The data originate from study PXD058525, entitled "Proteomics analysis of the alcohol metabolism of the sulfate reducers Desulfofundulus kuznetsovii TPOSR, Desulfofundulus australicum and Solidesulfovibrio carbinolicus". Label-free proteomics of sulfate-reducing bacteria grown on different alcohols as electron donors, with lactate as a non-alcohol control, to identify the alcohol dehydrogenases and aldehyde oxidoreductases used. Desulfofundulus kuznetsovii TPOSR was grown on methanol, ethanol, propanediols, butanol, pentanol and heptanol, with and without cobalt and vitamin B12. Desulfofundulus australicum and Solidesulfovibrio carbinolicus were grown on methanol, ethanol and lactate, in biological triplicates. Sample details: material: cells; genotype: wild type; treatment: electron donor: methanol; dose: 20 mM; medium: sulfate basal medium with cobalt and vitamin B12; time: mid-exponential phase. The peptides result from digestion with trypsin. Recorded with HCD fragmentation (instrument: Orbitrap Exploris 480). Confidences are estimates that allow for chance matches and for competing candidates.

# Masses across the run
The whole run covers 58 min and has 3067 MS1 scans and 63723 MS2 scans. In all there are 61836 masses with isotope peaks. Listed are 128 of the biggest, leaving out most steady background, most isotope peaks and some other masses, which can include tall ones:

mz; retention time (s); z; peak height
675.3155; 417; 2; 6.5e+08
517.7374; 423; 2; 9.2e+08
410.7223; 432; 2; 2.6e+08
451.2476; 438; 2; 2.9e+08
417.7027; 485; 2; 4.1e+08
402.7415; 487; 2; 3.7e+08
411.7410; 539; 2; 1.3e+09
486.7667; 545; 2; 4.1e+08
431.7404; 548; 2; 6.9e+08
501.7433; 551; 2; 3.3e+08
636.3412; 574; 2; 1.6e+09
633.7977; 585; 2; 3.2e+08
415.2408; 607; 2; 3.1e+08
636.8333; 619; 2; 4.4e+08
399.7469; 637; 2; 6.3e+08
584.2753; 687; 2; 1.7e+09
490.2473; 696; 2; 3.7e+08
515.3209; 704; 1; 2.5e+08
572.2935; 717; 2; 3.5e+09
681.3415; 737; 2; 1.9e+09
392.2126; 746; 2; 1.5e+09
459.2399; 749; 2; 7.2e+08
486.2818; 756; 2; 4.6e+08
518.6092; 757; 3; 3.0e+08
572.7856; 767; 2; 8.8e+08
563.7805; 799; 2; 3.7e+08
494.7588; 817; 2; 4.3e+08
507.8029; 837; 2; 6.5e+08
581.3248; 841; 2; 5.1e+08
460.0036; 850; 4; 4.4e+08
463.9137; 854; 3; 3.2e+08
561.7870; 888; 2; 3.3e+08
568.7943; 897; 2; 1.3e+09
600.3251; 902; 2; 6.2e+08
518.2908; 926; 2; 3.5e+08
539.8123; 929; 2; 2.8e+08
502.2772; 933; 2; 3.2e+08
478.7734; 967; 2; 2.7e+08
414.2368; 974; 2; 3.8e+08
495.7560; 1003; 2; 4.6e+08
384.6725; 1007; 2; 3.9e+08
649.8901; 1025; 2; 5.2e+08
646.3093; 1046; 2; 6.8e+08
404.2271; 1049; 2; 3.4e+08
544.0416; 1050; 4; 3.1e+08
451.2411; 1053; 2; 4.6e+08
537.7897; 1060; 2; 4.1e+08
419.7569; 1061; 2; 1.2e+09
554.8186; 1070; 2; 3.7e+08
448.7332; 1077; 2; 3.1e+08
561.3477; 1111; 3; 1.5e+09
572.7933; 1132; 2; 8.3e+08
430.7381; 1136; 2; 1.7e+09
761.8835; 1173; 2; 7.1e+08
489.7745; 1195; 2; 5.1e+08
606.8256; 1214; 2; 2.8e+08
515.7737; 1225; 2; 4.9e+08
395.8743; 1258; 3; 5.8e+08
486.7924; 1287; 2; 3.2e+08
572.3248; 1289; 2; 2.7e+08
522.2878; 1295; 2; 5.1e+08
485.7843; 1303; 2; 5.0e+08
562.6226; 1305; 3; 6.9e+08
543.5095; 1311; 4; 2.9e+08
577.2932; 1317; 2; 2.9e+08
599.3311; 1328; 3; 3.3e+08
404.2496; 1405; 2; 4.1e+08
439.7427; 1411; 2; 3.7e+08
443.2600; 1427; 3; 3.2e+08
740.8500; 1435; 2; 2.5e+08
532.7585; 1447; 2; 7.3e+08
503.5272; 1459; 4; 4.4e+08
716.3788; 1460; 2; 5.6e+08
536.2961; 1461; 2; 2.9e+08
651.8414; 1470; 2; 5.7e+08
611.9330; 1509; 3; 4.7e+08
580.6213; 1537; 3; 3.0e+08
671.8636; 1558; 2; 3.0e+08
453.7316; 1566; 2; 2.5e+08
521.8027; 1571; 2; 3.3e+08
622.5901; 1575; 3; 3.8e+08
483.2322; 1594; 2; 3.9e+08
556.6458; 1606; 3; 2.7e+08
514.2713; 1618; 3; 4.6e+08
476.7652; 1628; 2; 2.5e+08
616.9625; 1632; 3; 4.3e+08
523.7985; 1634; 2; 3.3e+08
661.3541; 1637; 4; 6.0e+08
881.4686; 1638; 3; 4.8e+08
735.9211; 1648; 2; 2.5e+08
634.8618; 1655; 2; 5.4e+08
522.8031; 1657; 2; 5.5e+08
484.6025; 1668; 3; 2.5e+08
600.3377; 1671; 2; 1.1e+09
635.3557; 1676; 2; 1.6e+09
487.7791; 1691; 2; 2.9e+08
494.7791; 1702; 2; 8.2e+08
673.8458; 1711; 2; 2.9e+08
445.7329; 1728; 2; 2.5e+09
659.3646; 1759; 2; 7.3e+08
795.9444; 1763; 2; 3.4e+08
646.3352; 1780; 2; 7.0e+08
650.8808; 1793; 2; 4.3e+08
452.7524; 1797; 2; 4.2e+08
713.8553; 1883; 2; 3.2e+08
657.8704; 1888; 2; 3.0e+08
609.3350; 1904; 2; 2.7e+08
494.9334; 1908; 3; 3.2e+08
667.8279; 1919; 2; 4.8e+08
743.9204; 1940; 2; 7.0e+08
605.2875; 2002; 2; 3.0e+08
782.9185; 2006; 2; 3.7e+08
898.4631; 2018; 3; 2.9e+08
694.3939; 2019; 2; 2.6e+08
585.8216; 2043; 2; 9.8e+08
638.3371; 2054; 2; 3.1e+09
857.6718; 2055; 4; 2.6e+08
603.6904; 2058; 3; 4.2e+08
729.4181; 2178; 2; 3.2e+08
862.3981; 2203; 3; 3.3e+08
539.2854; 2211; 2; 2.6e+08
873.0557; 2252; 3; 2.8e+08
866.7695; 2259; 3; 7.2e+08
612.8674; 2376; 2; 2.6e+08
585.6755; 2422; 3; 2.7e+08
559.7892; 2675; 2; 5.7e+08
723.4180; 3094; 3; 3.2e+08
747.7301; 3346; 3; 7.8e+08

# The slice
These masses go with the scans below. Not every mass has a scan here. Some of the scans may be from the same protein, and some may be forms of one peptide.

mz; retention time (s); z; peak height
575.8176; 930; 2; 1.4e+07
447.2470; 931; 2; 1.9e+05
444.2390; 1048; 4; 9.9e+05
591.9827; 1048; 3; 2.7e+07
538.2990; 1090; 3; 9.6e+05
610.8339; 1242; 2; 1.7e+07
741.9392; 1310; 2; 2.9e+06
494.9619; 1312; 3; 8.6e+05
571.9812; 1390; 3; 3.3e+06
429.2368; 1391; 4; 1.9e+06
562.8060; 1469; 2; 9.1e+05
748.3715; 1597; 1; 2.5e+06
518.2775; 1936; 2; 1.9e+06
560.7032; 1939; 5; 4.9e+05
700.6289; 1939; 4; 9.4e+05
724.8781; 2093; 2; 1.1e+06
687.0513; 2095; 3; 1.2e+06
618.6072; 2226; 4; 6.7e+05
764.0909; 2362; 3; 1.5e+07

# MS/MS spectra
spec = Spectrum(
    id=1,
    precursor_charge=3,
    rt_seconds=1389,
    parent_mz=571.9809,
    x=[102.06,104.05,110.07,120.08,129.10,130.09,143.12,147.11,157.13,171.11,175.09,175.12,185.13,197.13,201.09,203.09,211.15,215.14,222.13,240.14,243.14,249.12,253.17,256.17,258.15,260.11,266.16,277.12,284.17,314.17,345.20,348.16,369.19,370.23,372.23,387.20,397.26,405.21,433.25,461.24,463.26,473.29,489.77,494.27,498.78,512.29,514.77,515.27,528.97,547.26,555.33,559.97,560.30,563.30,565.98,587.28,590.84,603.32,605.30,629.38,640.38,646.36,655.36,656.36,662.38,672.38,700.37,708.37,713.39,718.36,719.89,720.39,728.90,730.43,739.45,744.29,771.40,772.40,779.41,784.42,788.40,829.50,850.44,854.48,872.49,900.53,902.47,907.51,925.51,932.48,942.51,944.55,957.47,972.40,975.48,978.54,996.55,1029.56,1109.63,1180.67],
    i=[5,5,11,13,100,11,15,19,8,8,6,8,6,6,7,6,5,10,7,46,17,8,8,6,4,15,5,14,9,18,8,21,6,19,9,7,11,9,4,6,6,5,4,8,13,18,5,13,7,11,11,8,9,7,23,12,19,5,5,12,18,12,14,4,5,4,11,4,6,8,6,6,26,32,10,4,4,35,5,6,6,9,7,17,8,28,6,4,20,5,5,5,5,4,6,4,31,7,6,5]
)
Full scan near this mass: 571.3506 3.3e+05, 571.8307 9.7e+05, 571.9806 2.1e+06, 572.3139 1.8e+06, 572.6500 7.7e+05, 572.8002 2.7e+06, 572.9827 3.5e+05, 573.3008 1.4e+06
Candidates:
- EKFEAIAADVKDLHK - 99%
Annotation: 102.06 (a1), 110.07 (imm(H)), 120.08 (imm(F)), 129.10 (y1-H2O), 130.09 (y1-NH3), 147.11 (y1), 157.13 (internal AI-CO), 185.13 (internal AI), 201.09 (internal EA), 240.14 (b2-H2O), 249.12 (internal FE-CO), 256.17 (internal AIA), 258.15 (b2), 266.16 (y2-H2O), 277.12 (internal FE), 284.17 (y2), 348.16 (internal FEA), 370.23 (y6 2+), 387.20 (b3-H2O), 397.26 (y3), 405.21 (b3), 461.24 (internal FEAI), 463.26 (y8 2+), 489.77 (y9-H2O 2+), 494.27 (y4-H2O), 498.78 (y9 2+), 512.29 (y4), 528.97 (y14 3+), 555.33 (y10 2+), 565.98 (parent-H2O 3+), 587.28 (b5-H2O), 590.84 (y11 2+), 605.30 (b5), 640.38 (y5), 646.36 (y12-H2O 2+), 655.36 (y12 2+), 700.37 (b6-H2O), 719.89 (y13-H2O 2+), 720.39 (y13-NH3 2+), 728.90 (y13 2+), 739.45 (y6), 771.40 (b7-H2O), 772.40 (b7-NH3), 784.42 (b14 2+), 854.48 (y7), 907.51 (y8-H2O), 925.51 (y8), 957.47 (b9-H2O), 975.48 (b9), 978.54 (y9-H2O), 996.55 (y9), 1109.63 (y10), 1180.67 (y11)
Apparently also in the isolation window: IEAVTGVNALR, 2+, precursor 571.83. Ions: 175.12 (y1), 243.14 (b2), 314.17 (b3), 473.29 (y4), 629.38 (y6), 730.43 (y7), 900.53 (y9)

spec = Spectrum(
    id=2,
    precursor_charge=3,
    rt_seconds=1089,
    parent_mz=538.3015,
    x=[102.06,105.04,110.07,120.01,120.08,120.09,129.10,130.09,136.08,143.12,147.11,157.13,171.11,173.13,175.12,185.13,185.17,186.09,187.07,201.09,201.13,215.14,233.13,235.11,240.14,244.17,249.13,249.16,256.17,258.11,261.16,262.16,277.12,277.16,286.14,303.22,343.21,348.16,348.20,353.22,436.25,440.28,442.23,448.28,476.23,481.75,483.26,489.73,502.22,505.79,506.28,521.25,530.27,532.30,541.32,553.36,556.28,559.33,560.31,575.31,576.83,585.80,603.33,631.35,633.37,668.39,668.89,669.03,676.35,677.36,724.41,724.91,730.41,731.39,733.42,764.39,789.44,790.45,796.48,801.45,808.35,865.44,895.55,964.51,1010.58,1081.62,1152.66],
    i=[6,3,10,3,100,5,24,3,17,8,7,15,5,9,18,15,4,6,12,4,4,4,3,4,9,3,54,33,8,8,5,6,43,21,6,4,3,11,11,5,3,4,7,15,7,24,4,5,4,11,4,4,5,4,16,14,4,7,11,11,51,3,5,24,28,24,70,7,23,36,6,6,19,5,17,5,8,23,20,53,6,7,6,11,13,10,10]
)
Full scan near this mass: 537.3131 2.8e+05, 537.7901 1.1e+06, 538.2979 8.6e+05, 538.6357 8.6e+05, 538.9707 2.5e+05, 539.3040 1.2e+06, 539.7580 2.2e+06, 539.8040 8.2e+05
Candidates:
- FEAIAADVKDLHKR - 99%
Annotation: 102.06 (imm(E)), 110.07 (imm(H)), 120.08 (imm(F)), 157.13 (internal AI-CO), 175.12 (y1), 185.13 (internal AI), 201.09 (internal EA), 249.13 (a2), 256.17 (internal AIA), 258.11 (internal AAD), 277.12 (b2), 303.22 (y2), 348.16 (b3), 440.28 (y3), 448.28 (y7 2+), 505.79 (y8 2+), 532.30 (parent-H2O 3+), 541.32 (y9 2+), 553.36 (y4), 576.83 (y10 2+), 603.33 (b6), 633.37 (y11 2+), 668.39 (y5), 668.89 (y12 2+), 724.41 (y13-H2O 2+), 724.91 (y13-NH3 2+), 733.42 (y13 2+), 796.48 (y6), 895.55 (y7), 1010.58 (y8), 1081.62 (y9), 1152.66 (y10)
Apparently also in the isolation window: EGVITVEEAK, 2+, precursor 537.79. Ions: 147.11 (y1), 187.07 (b2), 286.14 (b3), 575.31 (y5), 676.35 (y6), 789.44 (y7)

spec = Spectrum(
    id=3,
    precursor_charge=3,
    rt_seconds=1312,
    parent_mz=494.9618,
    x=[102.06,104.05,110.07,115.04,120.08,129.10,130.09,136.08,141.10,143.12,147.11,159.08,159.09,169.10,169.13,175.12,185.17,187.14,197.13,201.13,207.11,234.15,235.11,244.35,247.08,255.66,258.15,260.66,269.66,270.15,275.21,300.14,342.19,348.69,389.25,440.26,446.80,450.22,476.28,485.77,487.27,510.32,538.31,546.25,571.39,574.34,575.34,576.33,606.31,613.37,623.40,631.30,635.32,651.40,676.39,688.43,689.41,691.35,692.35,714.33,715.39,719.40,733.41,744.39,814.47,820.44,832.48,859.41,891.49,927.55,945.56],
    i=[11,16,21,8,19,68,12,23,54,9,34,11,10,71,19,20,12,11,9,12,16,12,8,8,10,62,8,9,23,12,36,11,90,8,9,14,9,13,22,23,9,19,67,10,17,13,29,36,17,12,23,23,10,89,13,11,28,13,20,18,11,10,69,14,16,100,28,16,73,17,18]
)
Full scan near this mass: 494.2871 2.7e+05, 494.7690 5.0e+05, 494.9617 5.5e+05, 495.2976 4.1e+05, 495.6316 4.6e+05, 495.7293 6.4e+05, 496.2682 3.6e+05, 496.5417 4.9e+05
Candidates:
- RGQPVLVGTVSIEK - 99%
Annotation: 102.06 (imm(E)), 129.10 (y1-H2O), 130.09 (y1-NH3), 147.11 (y1), 258.15 (y2-H2O), 260.66 (b5-H2O 2+), 269.66 (b5 2+), 342.19 (b3), 389.25 (y3), 476.28 (y4), 510.32 (a5), 538.31 (b5), 575.34 (y5), 623.40 (a6), 651.40 (b6), 676.39 (y6), 715.39 (y7-H2O), 733.41 (y7), 814.47 (y8-H2O), 832.48 (y8), 927.55 (y9-H2O), 945.56 (y9)

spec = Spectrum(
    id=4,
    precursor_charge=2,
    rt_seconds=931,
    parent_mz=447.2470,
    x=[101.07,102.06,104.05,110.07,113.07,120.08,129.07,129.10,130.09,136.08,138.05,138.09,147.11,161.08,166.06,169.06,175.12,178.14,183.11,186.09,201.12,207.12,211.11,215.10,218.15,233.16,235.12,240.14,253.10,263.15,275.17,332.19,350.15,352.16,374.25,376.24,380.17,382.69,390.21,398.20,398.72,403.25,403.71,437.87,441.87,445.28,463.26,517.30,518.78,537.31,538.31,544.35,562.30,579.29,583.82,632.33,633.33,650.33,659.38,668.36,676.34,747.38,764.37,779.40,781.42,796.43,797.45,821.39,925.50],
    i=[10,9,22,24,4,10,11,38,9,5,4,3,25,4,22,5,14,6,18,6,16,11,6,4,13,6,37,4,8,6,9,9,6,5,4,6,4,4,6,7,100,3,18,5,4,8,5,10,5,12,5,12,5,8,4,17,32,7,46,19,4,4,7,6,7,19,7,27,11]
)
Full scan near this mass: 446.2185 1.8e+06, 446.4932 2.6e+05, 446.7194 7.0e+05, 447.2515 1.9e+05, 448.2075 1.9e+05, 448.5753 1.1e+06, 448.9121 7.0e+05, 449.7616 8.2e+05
Candidates:
- PHDVLNAK - 99%
Annotation: 110.07 (imm(H)), 129.10 (y1-H2O), 130.09 (y1-NH3), 147.11 (y1), 186.09 (internal NA), 201.12 (y2-NH3), 207.12 (a2), 215.10 (internal DV), 218.15 (y2), 235.12 (b2), 253.10 (internal HD), 332.19 (y3), 350.15 (b3), 352.16 (internal HDV), 390.21 (y7-NH3 2+), 398.72 (y7 2+), 445.28 (y4), 544.35 (y5), 562.30 (b5), 659.38 (y6), 676.34 (b6), 747.38 (b7), 796.43 (y7)

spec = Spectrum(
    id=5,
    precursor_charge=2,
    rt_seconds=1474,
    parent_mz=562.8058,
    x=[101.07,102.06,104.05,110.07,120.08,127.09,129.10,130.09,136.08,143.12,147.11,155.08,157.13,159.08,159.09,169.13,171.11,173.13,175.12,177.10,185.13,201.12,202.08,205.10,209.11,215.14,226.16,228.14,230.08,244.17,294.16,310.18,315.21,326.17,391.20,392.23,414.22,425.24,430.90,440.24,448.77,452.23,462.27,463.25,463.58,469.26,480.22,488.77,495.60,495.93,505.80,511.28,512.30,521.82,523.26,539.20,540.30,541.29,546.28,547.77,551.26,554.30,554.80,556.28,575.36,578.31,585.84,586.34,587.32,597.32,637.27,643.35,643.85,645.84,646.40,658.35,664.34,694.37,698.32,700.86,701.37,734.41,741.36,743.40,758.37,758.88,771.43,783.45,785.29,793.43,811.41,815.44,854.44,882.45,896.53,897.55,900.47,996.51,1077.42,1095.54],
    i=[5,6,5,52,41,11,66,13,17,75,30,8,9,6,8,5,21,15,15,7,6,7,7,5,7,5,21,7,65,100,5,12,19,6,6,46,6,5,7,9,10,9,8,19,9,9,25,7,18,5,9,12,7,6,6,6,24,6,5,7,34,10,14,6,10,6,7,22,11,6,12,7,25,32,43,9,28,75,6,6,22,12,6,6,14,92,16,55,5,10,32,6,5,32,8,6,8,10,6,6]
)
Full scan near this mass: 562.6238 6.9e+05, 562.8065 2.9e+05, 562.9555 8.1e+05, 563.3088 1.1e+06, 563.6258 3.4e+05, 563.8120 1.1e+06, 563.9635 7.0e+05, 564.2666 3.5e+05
Candidates:
- KDFPDLVYK - 90%
Annotation: 120.08 (imm(F)), 129.10 (y1-H2O), 130.09 (y1-NH3), 136.08 (imm(Y)), 147.11 (y1), 310.18 (y2), 391.20 (b3), 554.30 (parent-NH3 2+), 734.41 (y6), 815.44 (b7), 996.51 (y8)

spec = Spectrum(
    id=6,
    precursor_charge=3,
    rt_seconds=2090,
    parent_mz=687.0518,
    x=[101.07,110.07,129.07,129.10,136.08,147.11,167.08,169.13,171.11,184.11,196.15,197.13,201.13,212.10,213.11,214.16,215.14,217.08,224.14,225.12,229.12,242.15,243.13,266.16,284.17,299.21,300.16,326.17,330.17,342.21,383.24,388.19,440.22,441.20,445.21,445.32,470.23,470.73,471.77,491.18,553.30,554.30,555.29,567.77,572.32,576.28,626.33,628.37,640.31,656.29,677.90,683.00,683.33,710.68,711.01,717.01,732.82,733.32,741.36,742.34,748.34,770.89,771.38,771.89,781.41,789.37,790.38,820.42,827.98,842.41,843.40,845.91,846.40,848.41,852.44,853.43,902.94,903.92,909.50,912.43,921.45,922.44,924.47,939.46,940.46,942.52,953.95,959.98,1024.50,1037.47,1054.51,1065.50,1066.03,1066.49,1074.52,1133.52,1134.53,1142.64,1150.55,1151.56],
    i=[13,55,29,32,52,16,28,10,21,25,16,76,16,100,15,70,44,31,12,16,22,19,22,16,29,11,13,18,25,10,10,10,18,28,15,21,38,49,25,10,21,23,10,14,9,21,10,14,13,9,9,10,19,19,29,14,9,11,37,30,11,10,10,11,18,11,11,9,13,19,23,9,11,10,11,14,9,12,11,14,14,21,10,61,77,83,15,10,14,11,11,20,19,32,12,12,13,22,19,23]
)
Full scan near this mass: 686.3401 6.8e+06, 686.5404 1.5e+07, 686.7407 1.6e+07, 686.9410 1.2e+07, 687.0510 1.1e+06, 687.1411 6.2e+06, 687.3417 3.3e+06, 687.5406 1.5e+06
Candidates:
- EIYGLEVISIPTNKPMVR - 90%
Annotation: 136.08 (imm(Y)), 215.14 (a2), 225.12 (b2-H2O), 243.13 (b2), 388.19 (b3-H2O), 445.21 (b4-H2O), 471.77 (y8 2+), 628.37 (y11 2+), 677.90 (y12 2+), 942.52 (y8), 1142.64 (y10)
Apparently also in the isolation window: QITDLLDAAGMKYHVYDETIPNPTDENVHK, 5+, precursor 686.34. Ions: 147.11 (y1), 242.15 (b2), 284.17 (y2), 383.24 (y3), 626.33 (y5), 741.36 (y6), 842.41 (y7), 939.46 (y8), 1150.55 (y10)

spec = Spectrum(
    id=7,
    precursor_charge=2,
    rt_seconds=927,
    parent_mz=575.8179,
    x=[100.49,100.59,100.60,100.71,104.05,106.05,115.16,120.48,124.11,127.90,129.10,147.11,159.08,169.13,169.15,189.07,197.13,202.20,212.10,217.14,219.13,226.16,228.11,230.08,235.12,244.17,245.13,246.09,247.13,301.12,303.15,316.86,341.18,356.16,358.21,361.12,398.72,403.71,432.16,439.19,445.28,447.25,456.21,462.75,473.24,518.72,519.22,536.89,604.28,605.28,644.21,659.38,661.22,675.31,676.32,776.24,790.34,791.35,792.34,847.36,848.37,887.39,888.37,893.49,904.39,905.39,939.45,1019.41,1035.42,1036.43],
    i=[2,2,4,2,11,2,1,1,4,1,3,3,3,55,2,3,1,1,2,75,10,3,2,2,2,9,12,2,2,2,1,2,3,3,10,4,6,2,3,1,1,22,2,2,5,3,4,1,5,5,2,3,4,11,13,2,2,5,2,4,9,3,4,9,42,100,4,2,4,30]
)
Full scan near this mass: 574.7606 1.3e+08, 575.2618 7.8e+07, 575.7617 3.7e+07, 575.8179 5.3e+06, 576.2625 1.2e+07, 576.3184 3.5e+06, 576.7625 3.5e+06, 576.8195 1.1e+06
Relative to scan 4, this peptide measures about 257.14 Da heavier. Recurring here: that scan's y1, y4, y6 and y7 2+.
Candidates:
- TGVPHDVLNAK - 90%
Annotation: 129.10 (y1-H2O), 147.11 (y1), 159.08 (b2), 398.72 (y7 2+), 445.28 (y4), 447.25 (y8 2+), 659.38 (y6), 893.49 (y8)
Apparently also in the isolation window: IMGGDAMDNPK, 2+, precursor 574.76. Ions: 244.17 (y2), 245.13 (b2), 358.21 (y3), 473.24 (y4), 604.28 (y5), 790.34 (y7), 847.36 (y8), 904.39 (y9)

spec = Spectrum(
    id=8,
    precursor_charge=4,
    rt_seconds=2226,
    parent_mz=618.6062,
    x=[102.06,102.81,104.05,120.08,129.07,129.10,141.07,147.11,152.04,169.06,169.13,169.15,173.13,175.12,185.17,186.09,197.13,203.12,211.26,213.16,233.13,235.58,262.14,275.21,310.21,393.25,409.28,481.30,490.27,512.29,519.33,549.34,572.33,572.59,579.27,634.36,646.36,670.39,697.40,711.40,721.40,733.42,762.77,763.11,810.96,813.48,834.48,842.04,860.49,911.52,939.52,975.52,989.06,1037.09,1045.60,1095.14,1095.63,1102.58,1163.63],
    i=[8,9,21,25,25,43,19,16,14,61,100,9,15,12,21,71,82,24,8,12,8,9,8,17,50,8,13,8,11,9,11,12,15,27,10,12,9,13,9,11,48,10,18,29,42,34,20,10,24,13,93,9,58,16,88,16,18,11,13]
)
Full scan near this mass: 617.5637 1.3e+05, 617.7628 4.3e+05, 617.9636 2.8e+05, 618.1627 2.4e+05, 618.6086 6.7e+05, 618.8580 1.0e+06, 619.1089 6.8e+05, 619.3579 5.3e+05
Candidates:
- GQPVLVGTVSIEKSELLSDMLKK - 99%
Annotation: 102.06 (imm(E)), 104.05 (imm(M)), 129.10 (y1-H2O), 147.11 (y1), 169.06 (b2-NH3), 169.13 (internal PV-CO), 185.17 (internal VL-CO), 186.09 (b2), 197.13 (internal PV), 213.16 (internal VL), 275.21 (y2), 310.21 (internal PVL), 409.28 (internal PVLV), 519.33 (y4), 634.36 (y5), 646.36 (y11 2+), 697.40 (y19 3+), 721.40 (y6), 762.77 (y21 3+), 763.11 (y21 3+ M+1), 810.96 (y14 2+), 834.48 (y7), 860.49 (y15 2+), 939.52 (y17 2+), 989.06 (y18 2+), 1037.09 (y19-NH3 2+), 1045.60 (y19 2+), 1095.14 (y20 2+), 1163.63 (y10)

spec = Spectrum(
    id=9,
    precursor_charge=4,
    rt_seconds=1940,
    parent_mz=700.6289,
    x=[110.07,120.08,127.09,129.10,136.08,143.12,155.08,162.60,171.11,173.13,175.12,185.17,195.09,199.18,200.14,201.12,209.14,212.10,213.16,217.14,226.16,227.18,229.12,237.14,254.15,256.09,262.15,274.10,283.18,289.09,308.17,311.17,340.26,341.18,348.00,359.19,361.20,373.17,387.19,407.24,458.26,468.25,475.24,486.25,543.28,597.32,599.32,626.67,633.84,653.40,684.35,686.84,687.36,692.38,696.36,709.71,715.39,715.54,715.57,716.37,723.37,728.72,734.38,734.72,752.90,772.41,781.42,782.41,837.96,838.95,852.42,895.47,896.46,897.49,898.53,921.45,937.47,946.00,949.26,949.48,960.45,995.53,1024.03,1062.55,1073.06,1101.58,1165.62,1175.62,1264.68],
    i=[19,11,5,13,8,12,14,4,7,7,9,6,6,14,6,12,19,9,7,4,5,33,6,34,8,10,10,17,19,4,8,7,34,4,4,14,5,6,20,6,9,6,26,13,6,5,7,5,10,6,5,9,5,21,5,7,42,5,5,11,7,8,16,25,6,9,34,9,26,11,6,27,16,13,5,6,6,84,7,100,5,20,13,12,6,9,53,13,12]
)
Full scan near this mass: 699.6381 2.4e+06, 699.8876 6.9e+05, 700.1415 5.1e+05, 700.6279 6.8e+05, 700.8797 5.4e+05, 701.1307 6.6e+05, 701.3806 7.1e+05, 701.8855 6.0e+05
Candidates:
- GTDIVLGPGVTDLGGLHILGTERHESR - 99%
Annotation: 110.07 (imm(H)), 175.12 (y1), 212.10 (internal GPG), 254.15 (internal PGV), 256.09 (b3-H2O), 262.15 (y2), 274.10 (b3), 308.17 (internal GLH), 311.17 (internal GPGV), 359.19 (a4), 373.17 (internal GVTD), 387.19 (b4), 458.26 (a5), 468.25 (b5-H2O), 486.25 (b5), 597.32 (y16 3+), 599.32 (y10 2+), 684.35 (y5), 696.36 (parent-NH3 4+), 715.39 (y20 3+), 734.38 (y21 3+), 734.72 (y21 3+ M+1), 752.90 (y13 2+), 772.41 (y14-H2O 2+), 781.42 (y14 2+), 837.96 (y15 2+), 895.47 (y16 2+), 937.47 (y17-NH3 2+), 946.00 (y17 2+), 995.53 (y18 2+), 1024.03 (y19 2+)

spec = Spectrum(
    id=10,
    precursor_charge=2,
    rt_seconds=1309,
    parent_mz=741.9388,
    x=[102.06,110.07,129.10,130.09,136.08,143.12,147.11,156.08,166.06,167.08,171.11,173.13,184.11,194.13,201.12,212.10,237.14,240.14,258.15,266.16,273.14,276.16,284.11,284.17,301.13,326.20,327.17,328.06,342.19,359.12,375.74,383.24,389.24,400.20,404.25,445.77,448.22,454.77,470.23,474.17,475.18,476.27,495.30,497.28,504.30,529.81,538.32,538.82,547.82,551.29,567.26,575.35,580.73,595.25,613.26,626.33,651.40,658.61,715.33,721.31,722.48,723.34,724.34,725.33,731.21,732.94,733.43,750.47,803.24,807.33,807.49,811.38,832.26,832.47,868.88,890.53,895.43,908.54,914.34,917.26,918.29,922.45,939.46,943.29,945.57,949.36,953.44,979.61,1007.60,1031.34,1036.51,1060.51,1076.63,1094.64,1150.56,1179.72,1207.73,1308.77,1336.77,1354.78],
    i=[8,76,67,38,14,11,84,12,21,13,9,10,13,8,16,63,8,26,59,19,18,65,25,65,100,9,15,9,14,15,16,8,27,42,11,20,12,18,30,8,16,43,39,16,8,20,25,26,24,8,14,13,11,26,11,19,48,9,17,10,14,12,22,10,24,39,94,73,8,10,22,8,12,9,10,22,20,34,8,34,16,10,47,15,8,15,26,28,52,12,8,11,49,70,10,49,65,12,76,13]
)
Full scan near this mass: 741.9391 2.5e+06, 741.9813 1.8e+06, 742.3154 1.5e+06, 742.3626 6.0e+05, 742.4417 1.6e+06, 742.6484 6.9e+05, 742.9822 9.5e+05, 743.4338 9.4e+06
Same neutral mass as scan 3, at another charge and at about the same time. The peaks in common include that scan's b3, b5, b6, y1, y3, y4, y5 and y9.
Candidates:
- RGQPVLVGTVSIEK - 99%
Annotation: 102.06 (imm(E)), 129.10 (y1-H2O), 130.09 (y1-NH3), 147.11 (y1), 173.13 (internal TV-CO), 201.12 (internal TV), 258.15 (y2-H2O), 276.16 (y2), 342.19 (b3), 375.74 (b7 2+), 389.24 (y3), 404.25 (b8 2+), 445.77 (b9-H2O 2+), 454.77 (b9 2+), 476.27 (y4), 495.30 (b10-H2O 2+), 504.30 (b10 2+), 538.32 (b5), 538.82 (b11-H2O 2+), 547.82 (b11 2+), 575.35 (y5), 651.40 (b6), 722.48 (a7), 732.94 (parent-H2O 2+), 733.43 (parent-NH3 2+), 750.47 (b7), 807.49 (b8), 890.53 (b9-H2O), 908.54 (b9), 945.57 (y9), 979.61 (a10), 1007.60 (b10), 1076.63 (b11-H2O), 1094.64 (b11), 1179.72 (a12), 1207.73 (b12), 1308.77 (y13-H2O), 1336.77 (b13)

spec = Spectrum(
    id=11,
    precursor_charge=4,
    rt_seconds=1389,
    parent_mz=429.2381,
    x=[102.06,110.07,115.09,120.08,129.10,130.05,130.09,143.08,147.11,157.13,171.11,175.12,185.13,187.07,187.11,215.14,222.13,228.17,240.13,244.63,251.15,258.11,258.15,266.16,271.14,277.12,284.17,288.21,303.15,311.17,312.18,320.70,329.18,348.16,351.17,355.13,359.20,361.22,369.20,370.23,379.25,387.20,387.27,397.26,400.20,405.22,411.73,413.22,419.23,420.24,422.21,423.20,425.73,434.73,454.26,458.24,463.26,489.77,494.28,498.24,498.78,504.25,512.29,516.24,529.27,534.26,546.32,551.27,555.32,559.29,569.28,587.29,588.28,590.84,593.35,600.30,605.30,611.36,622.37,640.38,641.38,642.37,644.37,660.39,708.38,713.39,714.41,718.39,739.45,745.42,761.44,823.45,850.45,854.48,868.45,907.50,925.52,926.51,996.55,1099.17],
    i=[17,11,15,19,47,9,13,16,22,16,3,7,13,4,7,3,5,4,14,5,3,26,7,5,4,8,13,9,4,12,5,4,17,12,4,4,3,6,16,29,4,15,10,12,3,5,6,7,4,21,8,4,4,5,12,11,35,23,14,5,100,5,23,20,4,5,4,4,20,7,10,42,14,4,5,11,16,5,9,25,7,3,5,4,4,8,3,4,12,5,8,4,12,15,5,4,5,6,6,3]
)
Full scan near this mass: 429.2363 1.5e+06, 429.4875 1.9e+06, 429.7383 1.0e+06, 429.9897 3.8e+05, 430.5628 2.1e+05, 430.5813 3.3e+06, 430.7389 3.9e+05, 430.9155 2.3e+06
The same neutral mass as scan 1, in a different charge state and at about the same time. Recurring here: scan 1's y6 2+, y7, y8, y8 2+, y9, y9 2+, y10 2+ and y11 2+.
Candidates:
- EKFEAIAADVKDLHK - 99%
Annotation: 102.06 (a1), 110.07 (imm(H)), 115.09 (internal AA-CO), 120.08 (imm(F)), 129.10 (y1-H2O), 130.09 (y1-NH3), 143.08 (internal AA), 147.11 (y1), 157.13 (internal AI-CO), 185.13 (internal AI), 187.07 (internal AD), 240.13 (b2-H2O), 251.15 (internal LH), 258.11 (internal AAD), 258.15 (b2), 266.16 (y2-H2O), 277.12 (internal FE), 284.17 (y2), 303.15 (b5 2+), 312.18 (y5-NH3 2+), 320.70 (y5 2+), 348.16 (internal FEA), 361.22 (y6-H2O 2+), 370.23 (y6 2+), 379.25 (y3-H2O), 387.20 (b3-H2O), 397.26 (y3), 405.22 (b3), 419.23 (y7-NH3 2+), 454.26 (y8-H2O 2+), 463.26 (y8 2+), 489.77 (y9-H2O 2+), 494.28 (y4-H2O), 498.78 (y9 2+), 512.29 (y4), 516.24 (b4-H2O), 529.27 (b10-NH3 2+), 534.26 (b4), 546.32 (y10-H2O 2+), 555.32 (y10 2+), 587.29 (b5-H2O), 590.84 (y11 2+), 605.30 (b5), 622.37 (y5-H2O), 640.38 (y5), 718.39 (b6), 739.45 (y6), 854.48 (y7), 907.50 (y8-H2O), 925.52 (y8), 996.55 (y9)

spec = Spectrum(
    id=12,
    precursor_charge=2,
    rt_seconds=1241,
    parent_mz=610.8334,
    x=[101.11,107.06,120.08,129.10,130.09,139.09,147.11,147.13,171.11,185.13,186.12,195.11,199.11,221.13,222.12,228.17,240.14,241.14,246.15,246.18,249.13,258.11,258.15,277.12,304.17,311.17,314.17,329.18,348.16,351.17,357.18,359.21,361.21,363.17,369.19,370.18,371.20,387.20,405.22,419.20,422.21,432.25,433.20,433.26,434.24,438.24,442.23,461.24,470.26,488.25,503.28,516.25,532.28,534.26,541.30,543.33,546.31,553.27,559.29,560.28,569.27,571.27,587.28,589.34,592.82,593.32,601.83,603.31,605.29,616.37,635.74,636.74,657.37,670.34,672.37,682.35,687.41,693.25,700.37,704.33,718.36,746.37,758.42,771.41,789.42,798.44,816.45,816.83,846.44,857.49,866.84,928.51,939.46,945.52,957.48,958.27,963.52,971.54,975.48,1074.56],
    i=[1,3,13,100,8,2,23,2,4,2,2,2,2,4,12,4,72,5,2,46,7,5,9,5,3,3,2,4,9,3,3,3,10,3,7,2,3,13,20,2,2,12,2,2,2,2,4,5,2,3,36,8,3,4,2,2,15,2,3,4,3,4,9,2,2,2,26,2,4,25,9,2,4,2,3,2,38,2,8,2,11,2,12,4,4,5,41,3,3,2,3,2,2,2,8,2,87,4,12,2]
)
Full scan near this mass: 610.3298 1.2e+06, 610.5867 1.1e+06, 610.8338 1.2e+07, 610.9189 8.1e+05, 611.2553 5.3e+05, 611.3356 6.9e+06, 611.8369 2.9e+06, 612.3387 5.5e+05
Relative to scan 1, the neutral mass is about 493.27 Da lighter. The peaks in common include scan 1's b2, b3, b5, b9 and y1. Moved by the same mass: scan 1's y6 to 246.18 (y2 here), y7 to 361.21 (y3 here), y8 to 432.25 (y4 here), y9 to 503.28 (y5 here), y10 to 616.37 (y6 here).
Candidates:
- EKFEAIAADVK - 99%
Annotation: 101.11 (imm(K)), 120.08 (imm(F)), 129.10 (y1-H2O), 130.09 (y1-NH3), 147.11 (y1), 185.13 (internal AI), 228.17 (y2-H2O), 240.14 (b2-H2O), 246.18 (y2), 249.13 (internal FE-CO), 258.11 (internal AAD), 258.15 (b2), 277.12 (internal FE), 314.17 (internal EAI), 348.16 (internal FEA), 361.21 (y3), 371.20 (internal IAAD), 387.20 (b3-H2O), 405.22 (b3), 432.25 (y4), 461.24 (internal FEAI), 503.28 (y5), 516.25 (b4-H2O), 534.26 (b4), 546.31 (y10 2+), 587.28 (b5-H2O), 601.83 (parent-H2O 2+), 605.29 (b5), 616.37 (y6), 687.41 (y7), 700.37 (b6-H2O), 771.41 (b7-H2O), 789.42 (b7), 798.44 (y8-H2O), 816.45 (y8), 957.48 (b9-H2O), 963.52 (y9), 975.48 (b9), 1074.56 (b10)

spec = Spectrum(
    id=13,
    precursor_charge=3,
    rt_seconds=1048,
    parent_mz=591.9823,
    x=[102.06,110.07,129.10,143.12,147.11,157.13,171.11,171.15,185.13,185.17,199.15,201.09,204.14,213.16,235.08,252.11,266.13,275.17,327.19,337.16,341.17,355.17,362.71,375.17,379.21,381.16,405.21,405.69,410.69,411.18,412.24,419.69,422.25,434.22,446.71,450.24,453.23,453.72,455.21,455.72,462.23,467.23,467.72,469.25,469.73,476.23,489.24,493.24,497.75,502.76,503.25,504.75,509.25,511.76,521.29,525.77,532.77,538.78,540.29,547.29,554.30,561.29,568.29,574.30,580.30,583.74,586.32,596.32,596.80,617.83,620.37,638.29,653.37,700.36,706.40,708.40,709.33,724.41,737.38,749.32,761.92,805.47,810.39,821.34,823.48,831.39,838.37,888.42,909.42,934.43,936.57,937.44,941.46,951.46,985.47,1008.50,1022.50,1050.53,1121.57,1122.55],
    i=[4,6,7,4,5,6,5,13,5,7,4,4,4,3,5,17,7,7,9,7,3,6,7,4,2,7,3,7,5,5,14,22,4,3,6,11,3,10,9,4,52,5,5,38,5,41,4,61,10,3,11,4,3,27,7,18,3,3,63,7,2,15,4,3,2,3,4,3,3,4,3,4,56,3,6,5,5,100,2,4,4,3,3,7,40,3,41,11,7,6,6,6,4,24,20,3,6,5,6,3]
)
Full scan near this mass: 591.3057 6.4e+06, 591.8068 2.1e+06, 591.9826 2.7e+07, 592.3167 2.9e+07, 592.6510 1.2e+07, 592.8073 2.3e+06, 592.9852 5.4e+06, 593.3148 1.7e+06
Candidates:
- NHEKEAEIVALAGHAGK - 99%
Annotation: 102.06 (imm(E)), 110.07 (imm(H)), 129.10 (y1-H2O), 143.12 (internal VA-CO), 147.11 (y1), 157.13 (internal AL-CO), 171.11 (internal VA), 185.13 (internal AL), 185.17 (internal IV-CO), 201.09 (internal EA), 204.14 (y2), 213.16 (internal IV), 235.08 (b2-NH3), 252.11 (b2), 266.13 (internal AGH), 275.17 (y3), 327.19 (y7 2+), 337.16 (internal AGHA), 355.17 (b6 2+), 362.71 (y8 2+), 379.21 (internal LAGH), 381.16 (b3), 410.69 (b7-H2O 2+), 411.18 (b7-NH3 2+), 412.24 (y9 2+), 419.69 (b7 2+), 467.23 (b8-H2O 2+), 467.72 (b8-NH3 2+), 469.25 (y5), 476.23 (b8 2+), 509.25 (b4), 525.77 (b9 2+), 540.29 (y6), 561.29 (b10 2+), 586.32 (parent-NH3 3+), 617.83 (b11 2+), 638.29 (b5), 653.37 (y7), 709.33 (b6), 724.41 (y8), 761.92 (y15 2+), 821.34 (b7-NH3), 823.48 (y9), 838.37 (b7), 934.43 (b8-NH3), 936.57 (y10), 951.46 (b8), 1050.53 (b9), 1121.57 (b10)

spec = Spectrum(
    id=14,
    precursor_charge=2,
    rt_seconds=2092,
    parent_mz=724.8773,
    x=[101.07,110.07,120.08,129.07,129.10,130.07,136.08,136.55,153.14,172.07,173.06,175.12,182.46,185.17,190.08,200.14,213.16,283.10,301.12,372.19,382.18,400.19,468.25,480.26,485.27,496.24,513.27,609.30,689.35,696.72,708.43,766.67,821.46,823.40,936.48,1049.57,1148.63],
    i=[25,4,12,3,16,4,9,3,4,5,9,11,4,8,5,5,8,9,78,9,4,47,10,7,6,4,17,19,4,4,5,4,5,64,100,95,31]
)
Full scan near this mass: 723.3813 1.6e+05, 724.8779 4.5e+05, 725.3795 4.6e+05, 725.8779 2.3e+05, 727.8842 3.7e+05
Candidates:
- DGQVIIVDEFTGR - 99%
Annotation: 101.07 (imm(Q)), 120.08 (imm(F)), 173.06 (b2), 175.12 (y1), 185.17 (internal VI-CO), 213.16 (internal VI), 283.10 (b3-H2O), 301.12 (b3), 372.19 (a4), 400.19 (b4), 480.26 (y4), 485.27 (a5), 496.24 (b5-NH3), 513.27 (b5), 609.30 (y5), 823.40 (y7), 936.48 (y8), 1049.57 (y9), 1148.63 (y10)

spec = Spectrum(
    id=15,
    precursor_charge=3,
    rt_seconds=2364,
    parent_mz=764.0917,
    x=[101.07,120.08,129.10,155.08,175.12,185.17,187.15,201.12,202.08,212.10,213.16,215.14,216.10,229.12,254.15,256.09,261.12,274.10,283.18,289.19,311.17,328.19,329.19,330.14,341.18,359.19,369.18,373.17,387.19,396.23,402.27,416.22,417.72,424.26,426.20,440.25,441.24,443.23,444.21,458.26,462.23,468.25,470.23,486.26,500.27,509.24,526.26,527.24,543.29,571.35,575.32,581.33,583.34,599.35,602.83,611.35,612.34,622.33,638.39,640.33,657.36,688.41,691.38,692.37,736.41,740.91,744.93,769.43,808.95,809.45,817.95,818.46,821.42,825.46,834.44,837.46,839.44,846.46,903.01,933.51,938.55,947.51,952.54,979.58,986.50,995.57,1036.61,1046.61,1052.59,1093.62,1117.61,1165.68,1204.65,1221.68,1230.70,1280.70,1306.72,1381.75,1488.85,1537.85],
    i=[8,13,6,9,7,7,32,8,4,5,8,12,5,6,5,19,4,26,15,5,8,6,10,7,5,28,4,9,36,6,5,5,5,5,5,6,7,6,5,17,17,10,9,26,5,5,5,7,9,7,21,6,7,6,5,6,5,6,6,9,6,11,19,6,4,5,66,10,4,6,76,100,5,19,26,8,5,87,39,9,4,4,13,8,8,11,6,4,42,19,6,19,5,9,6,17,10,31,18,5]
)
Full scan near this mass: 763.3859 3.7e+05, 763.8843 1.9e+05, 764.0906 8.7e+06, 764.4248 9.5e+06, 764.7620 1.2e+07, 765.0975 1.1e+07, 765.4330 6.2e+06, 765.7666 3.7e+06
Compared with scan 9, this peptide measures about 509.23 Da lighter. Recurring here: scan 9's b3, b4, b5 and y1. Shifted by that mass, divided by the ion's charge: that scan's y15 2+ to 583.34 (y11 2+ here), y17 2+ to 691.38 (y13 2+ here), y18 2+ to 740.91 (y14 2+ here).
Candidates:
- GTDIVLGPGVTDLGGLHILGTER - 99%
Annotation: 155.08 (internal GP), 175.12 (y1), 185.17 (internal IV-CO), 201.12 (internal VT), 212.10 (internal GPG), 213.16 (internal IV), 229.12 (internal DI), 254.15 (internal PGV), 256.09 (b3-H2O), 274.10 (b3), 311.17 (internal GPGV), 359.19 (a4), 369.18 (b4-H2O), 373.17 (internal GVTD), 387.19 (b4), 458.26 (a5), 462.23 (y4), 468.25 (b5-H2O), 470.23 (internal PGVTD), 486.26 (b5), 571.35 (a6), 575.32 (y5), 581.33 (b6-H2O), 583.34 (y11 2+), 599.35 (b6), 688.41 (y6), 691.38 (y13 2+), 740.91 (y14 2+), 769.43 (y15 2+), 808.95 (y16-H2O 2+), 809.45 (y16-H2O 2+ M+1), 817.95 (y16 2+), 818.46 (y16 2+ M+1), 825.46 (y7), 837.46 (y17-H2O 2+), 846.46 (y17 2+), 903.01 (y18 2+), 938.55 (y8), 952.54 (y19 2+), 995.57 (y9), 1052.59 (y10), 1165.68 (y11), 1280.70 (y12), 1381.75 (y13), 1537.85 (y15)
Apparently also in the isolation window: TLNSQIFPGIQGGPLMHVIAAK, 3+, precursor 764.76. Ions: 215.14 (b2), 289.19 (y3), 329.19 (b3), 402.27 (y4), 416.22 (b4), 657.36 (b6), 979.58 (y9), 1036.61 (y10), 1093.62 (y11), 1221.68 (y12), 1488.85 (y15)

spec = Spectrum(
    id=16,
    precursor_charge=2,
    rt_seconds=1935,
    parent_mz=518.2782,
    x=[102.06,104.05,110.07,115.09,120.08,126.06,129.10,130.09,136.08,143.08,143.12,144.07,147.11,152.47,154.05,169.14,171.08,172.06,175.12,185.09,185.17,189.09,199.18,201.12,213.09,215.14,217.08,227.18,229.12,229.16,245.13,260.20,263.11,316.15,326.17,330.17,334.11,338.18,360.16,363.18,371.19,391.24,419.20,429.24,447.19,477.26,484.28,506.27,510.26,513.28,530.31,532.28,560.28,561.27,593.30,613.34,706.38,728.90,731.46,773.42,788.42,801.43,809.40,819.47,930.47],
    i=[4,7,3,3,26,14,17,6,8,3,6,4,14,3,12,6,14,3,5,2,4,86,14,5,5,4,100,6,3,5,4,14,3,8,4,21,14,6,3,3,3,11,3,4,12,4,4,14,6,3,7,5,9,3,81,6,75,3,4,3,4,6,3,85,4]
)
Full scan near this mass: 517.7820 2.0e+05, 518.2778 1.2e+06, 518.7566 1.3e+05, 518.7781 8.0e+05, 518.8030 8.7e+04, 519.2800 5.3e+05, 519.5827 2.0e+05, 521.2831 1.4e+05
Candidates:
- SELLSDMLK - 99%
Annotation: 102.06 (imm(E)), 104.05 (imm(M)), 129.10 (y1-H2O), 130.09 (y1-NH3), 147.11 (y1), 189.09 (a2), 199.18 (internal LL-CO), 201.12 (internal LS), 217.08 (b2), 227.18 (internal LL), 245.13 (internal ML), 260.20 (y2), 316.15 (internal LSD), 330.17 (b3), 334.11 (internal SDM), 360.16 (internal DML), 391.24 (y3), 429.24 (internal LLSD), 447.19 (internal LSDM), 506.27 (y4), 593.30 (y5), 706.38 (y6), 819.47 (y7)
Apparently also in the isolation window: RVLEDMGLEFGMR, 3+, precursor 518.26. Ions: 175.12 (y1), 363.18 (y3), 510.26 (y4), 613.34 (b5), 809.40 (y7)

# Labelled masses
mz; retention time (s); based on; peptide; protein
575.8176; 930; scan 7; TGVPHDVLNAK; secA
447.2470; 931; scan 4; PHDVLNAK; secA
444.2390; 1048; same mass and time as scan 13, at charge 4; NHEKEAEIVALAGHAGK; secA
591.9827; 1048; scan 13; NHEKEAEIVALAGHAGK; secA
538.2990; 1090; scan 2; FEAIAADVKDLHKR; secA
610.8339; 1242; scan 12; EKFEAIAADVK; secA
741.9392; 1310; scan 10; RGQPVLVGTVSIEK; secA
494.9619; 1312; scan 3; RGQPVLVGTVSIEK; secA
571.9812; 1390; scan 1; EKFEAIAADVKDLHK; secA
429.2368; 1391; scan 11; EKFEAIAADVKDLHK; secA
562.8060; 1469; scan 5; KDFPDLVYK; secA
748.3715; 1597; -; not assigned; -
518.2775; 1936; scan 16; SELLSDMLK; secA
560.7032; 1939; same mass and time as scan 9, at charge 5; GTDIVLGPGVTDLGGLHILGTERHESR; secA
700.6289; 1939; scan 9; GTDIVLGPGVTDLGGLHILGTERHESR; secA
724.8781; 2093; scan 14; DGQVIIVDEFTGR; secA
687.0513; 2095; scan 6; EIYGLEVISIPTNKPMVR; secA
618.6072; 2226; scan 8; GQPVLVGTVSIEKSELLSDMLKK; secA
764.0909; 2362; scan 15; GTDIVLGPGVTDLGGLHILGTER; secA

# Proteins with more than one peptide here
- Scans 1, 2, 3, 4, 5, 6, 7, 8, 9, 10, 11, 12, 13, 14, 15 and 16: 14 peptides of Protein translocase subunit SecA (secA, A0A4P6HRF0, Solidesulfovibrio carbinolicus). These scans cover residues 312-324, 385-411, 415-481 and 492-518 of its 838 residues.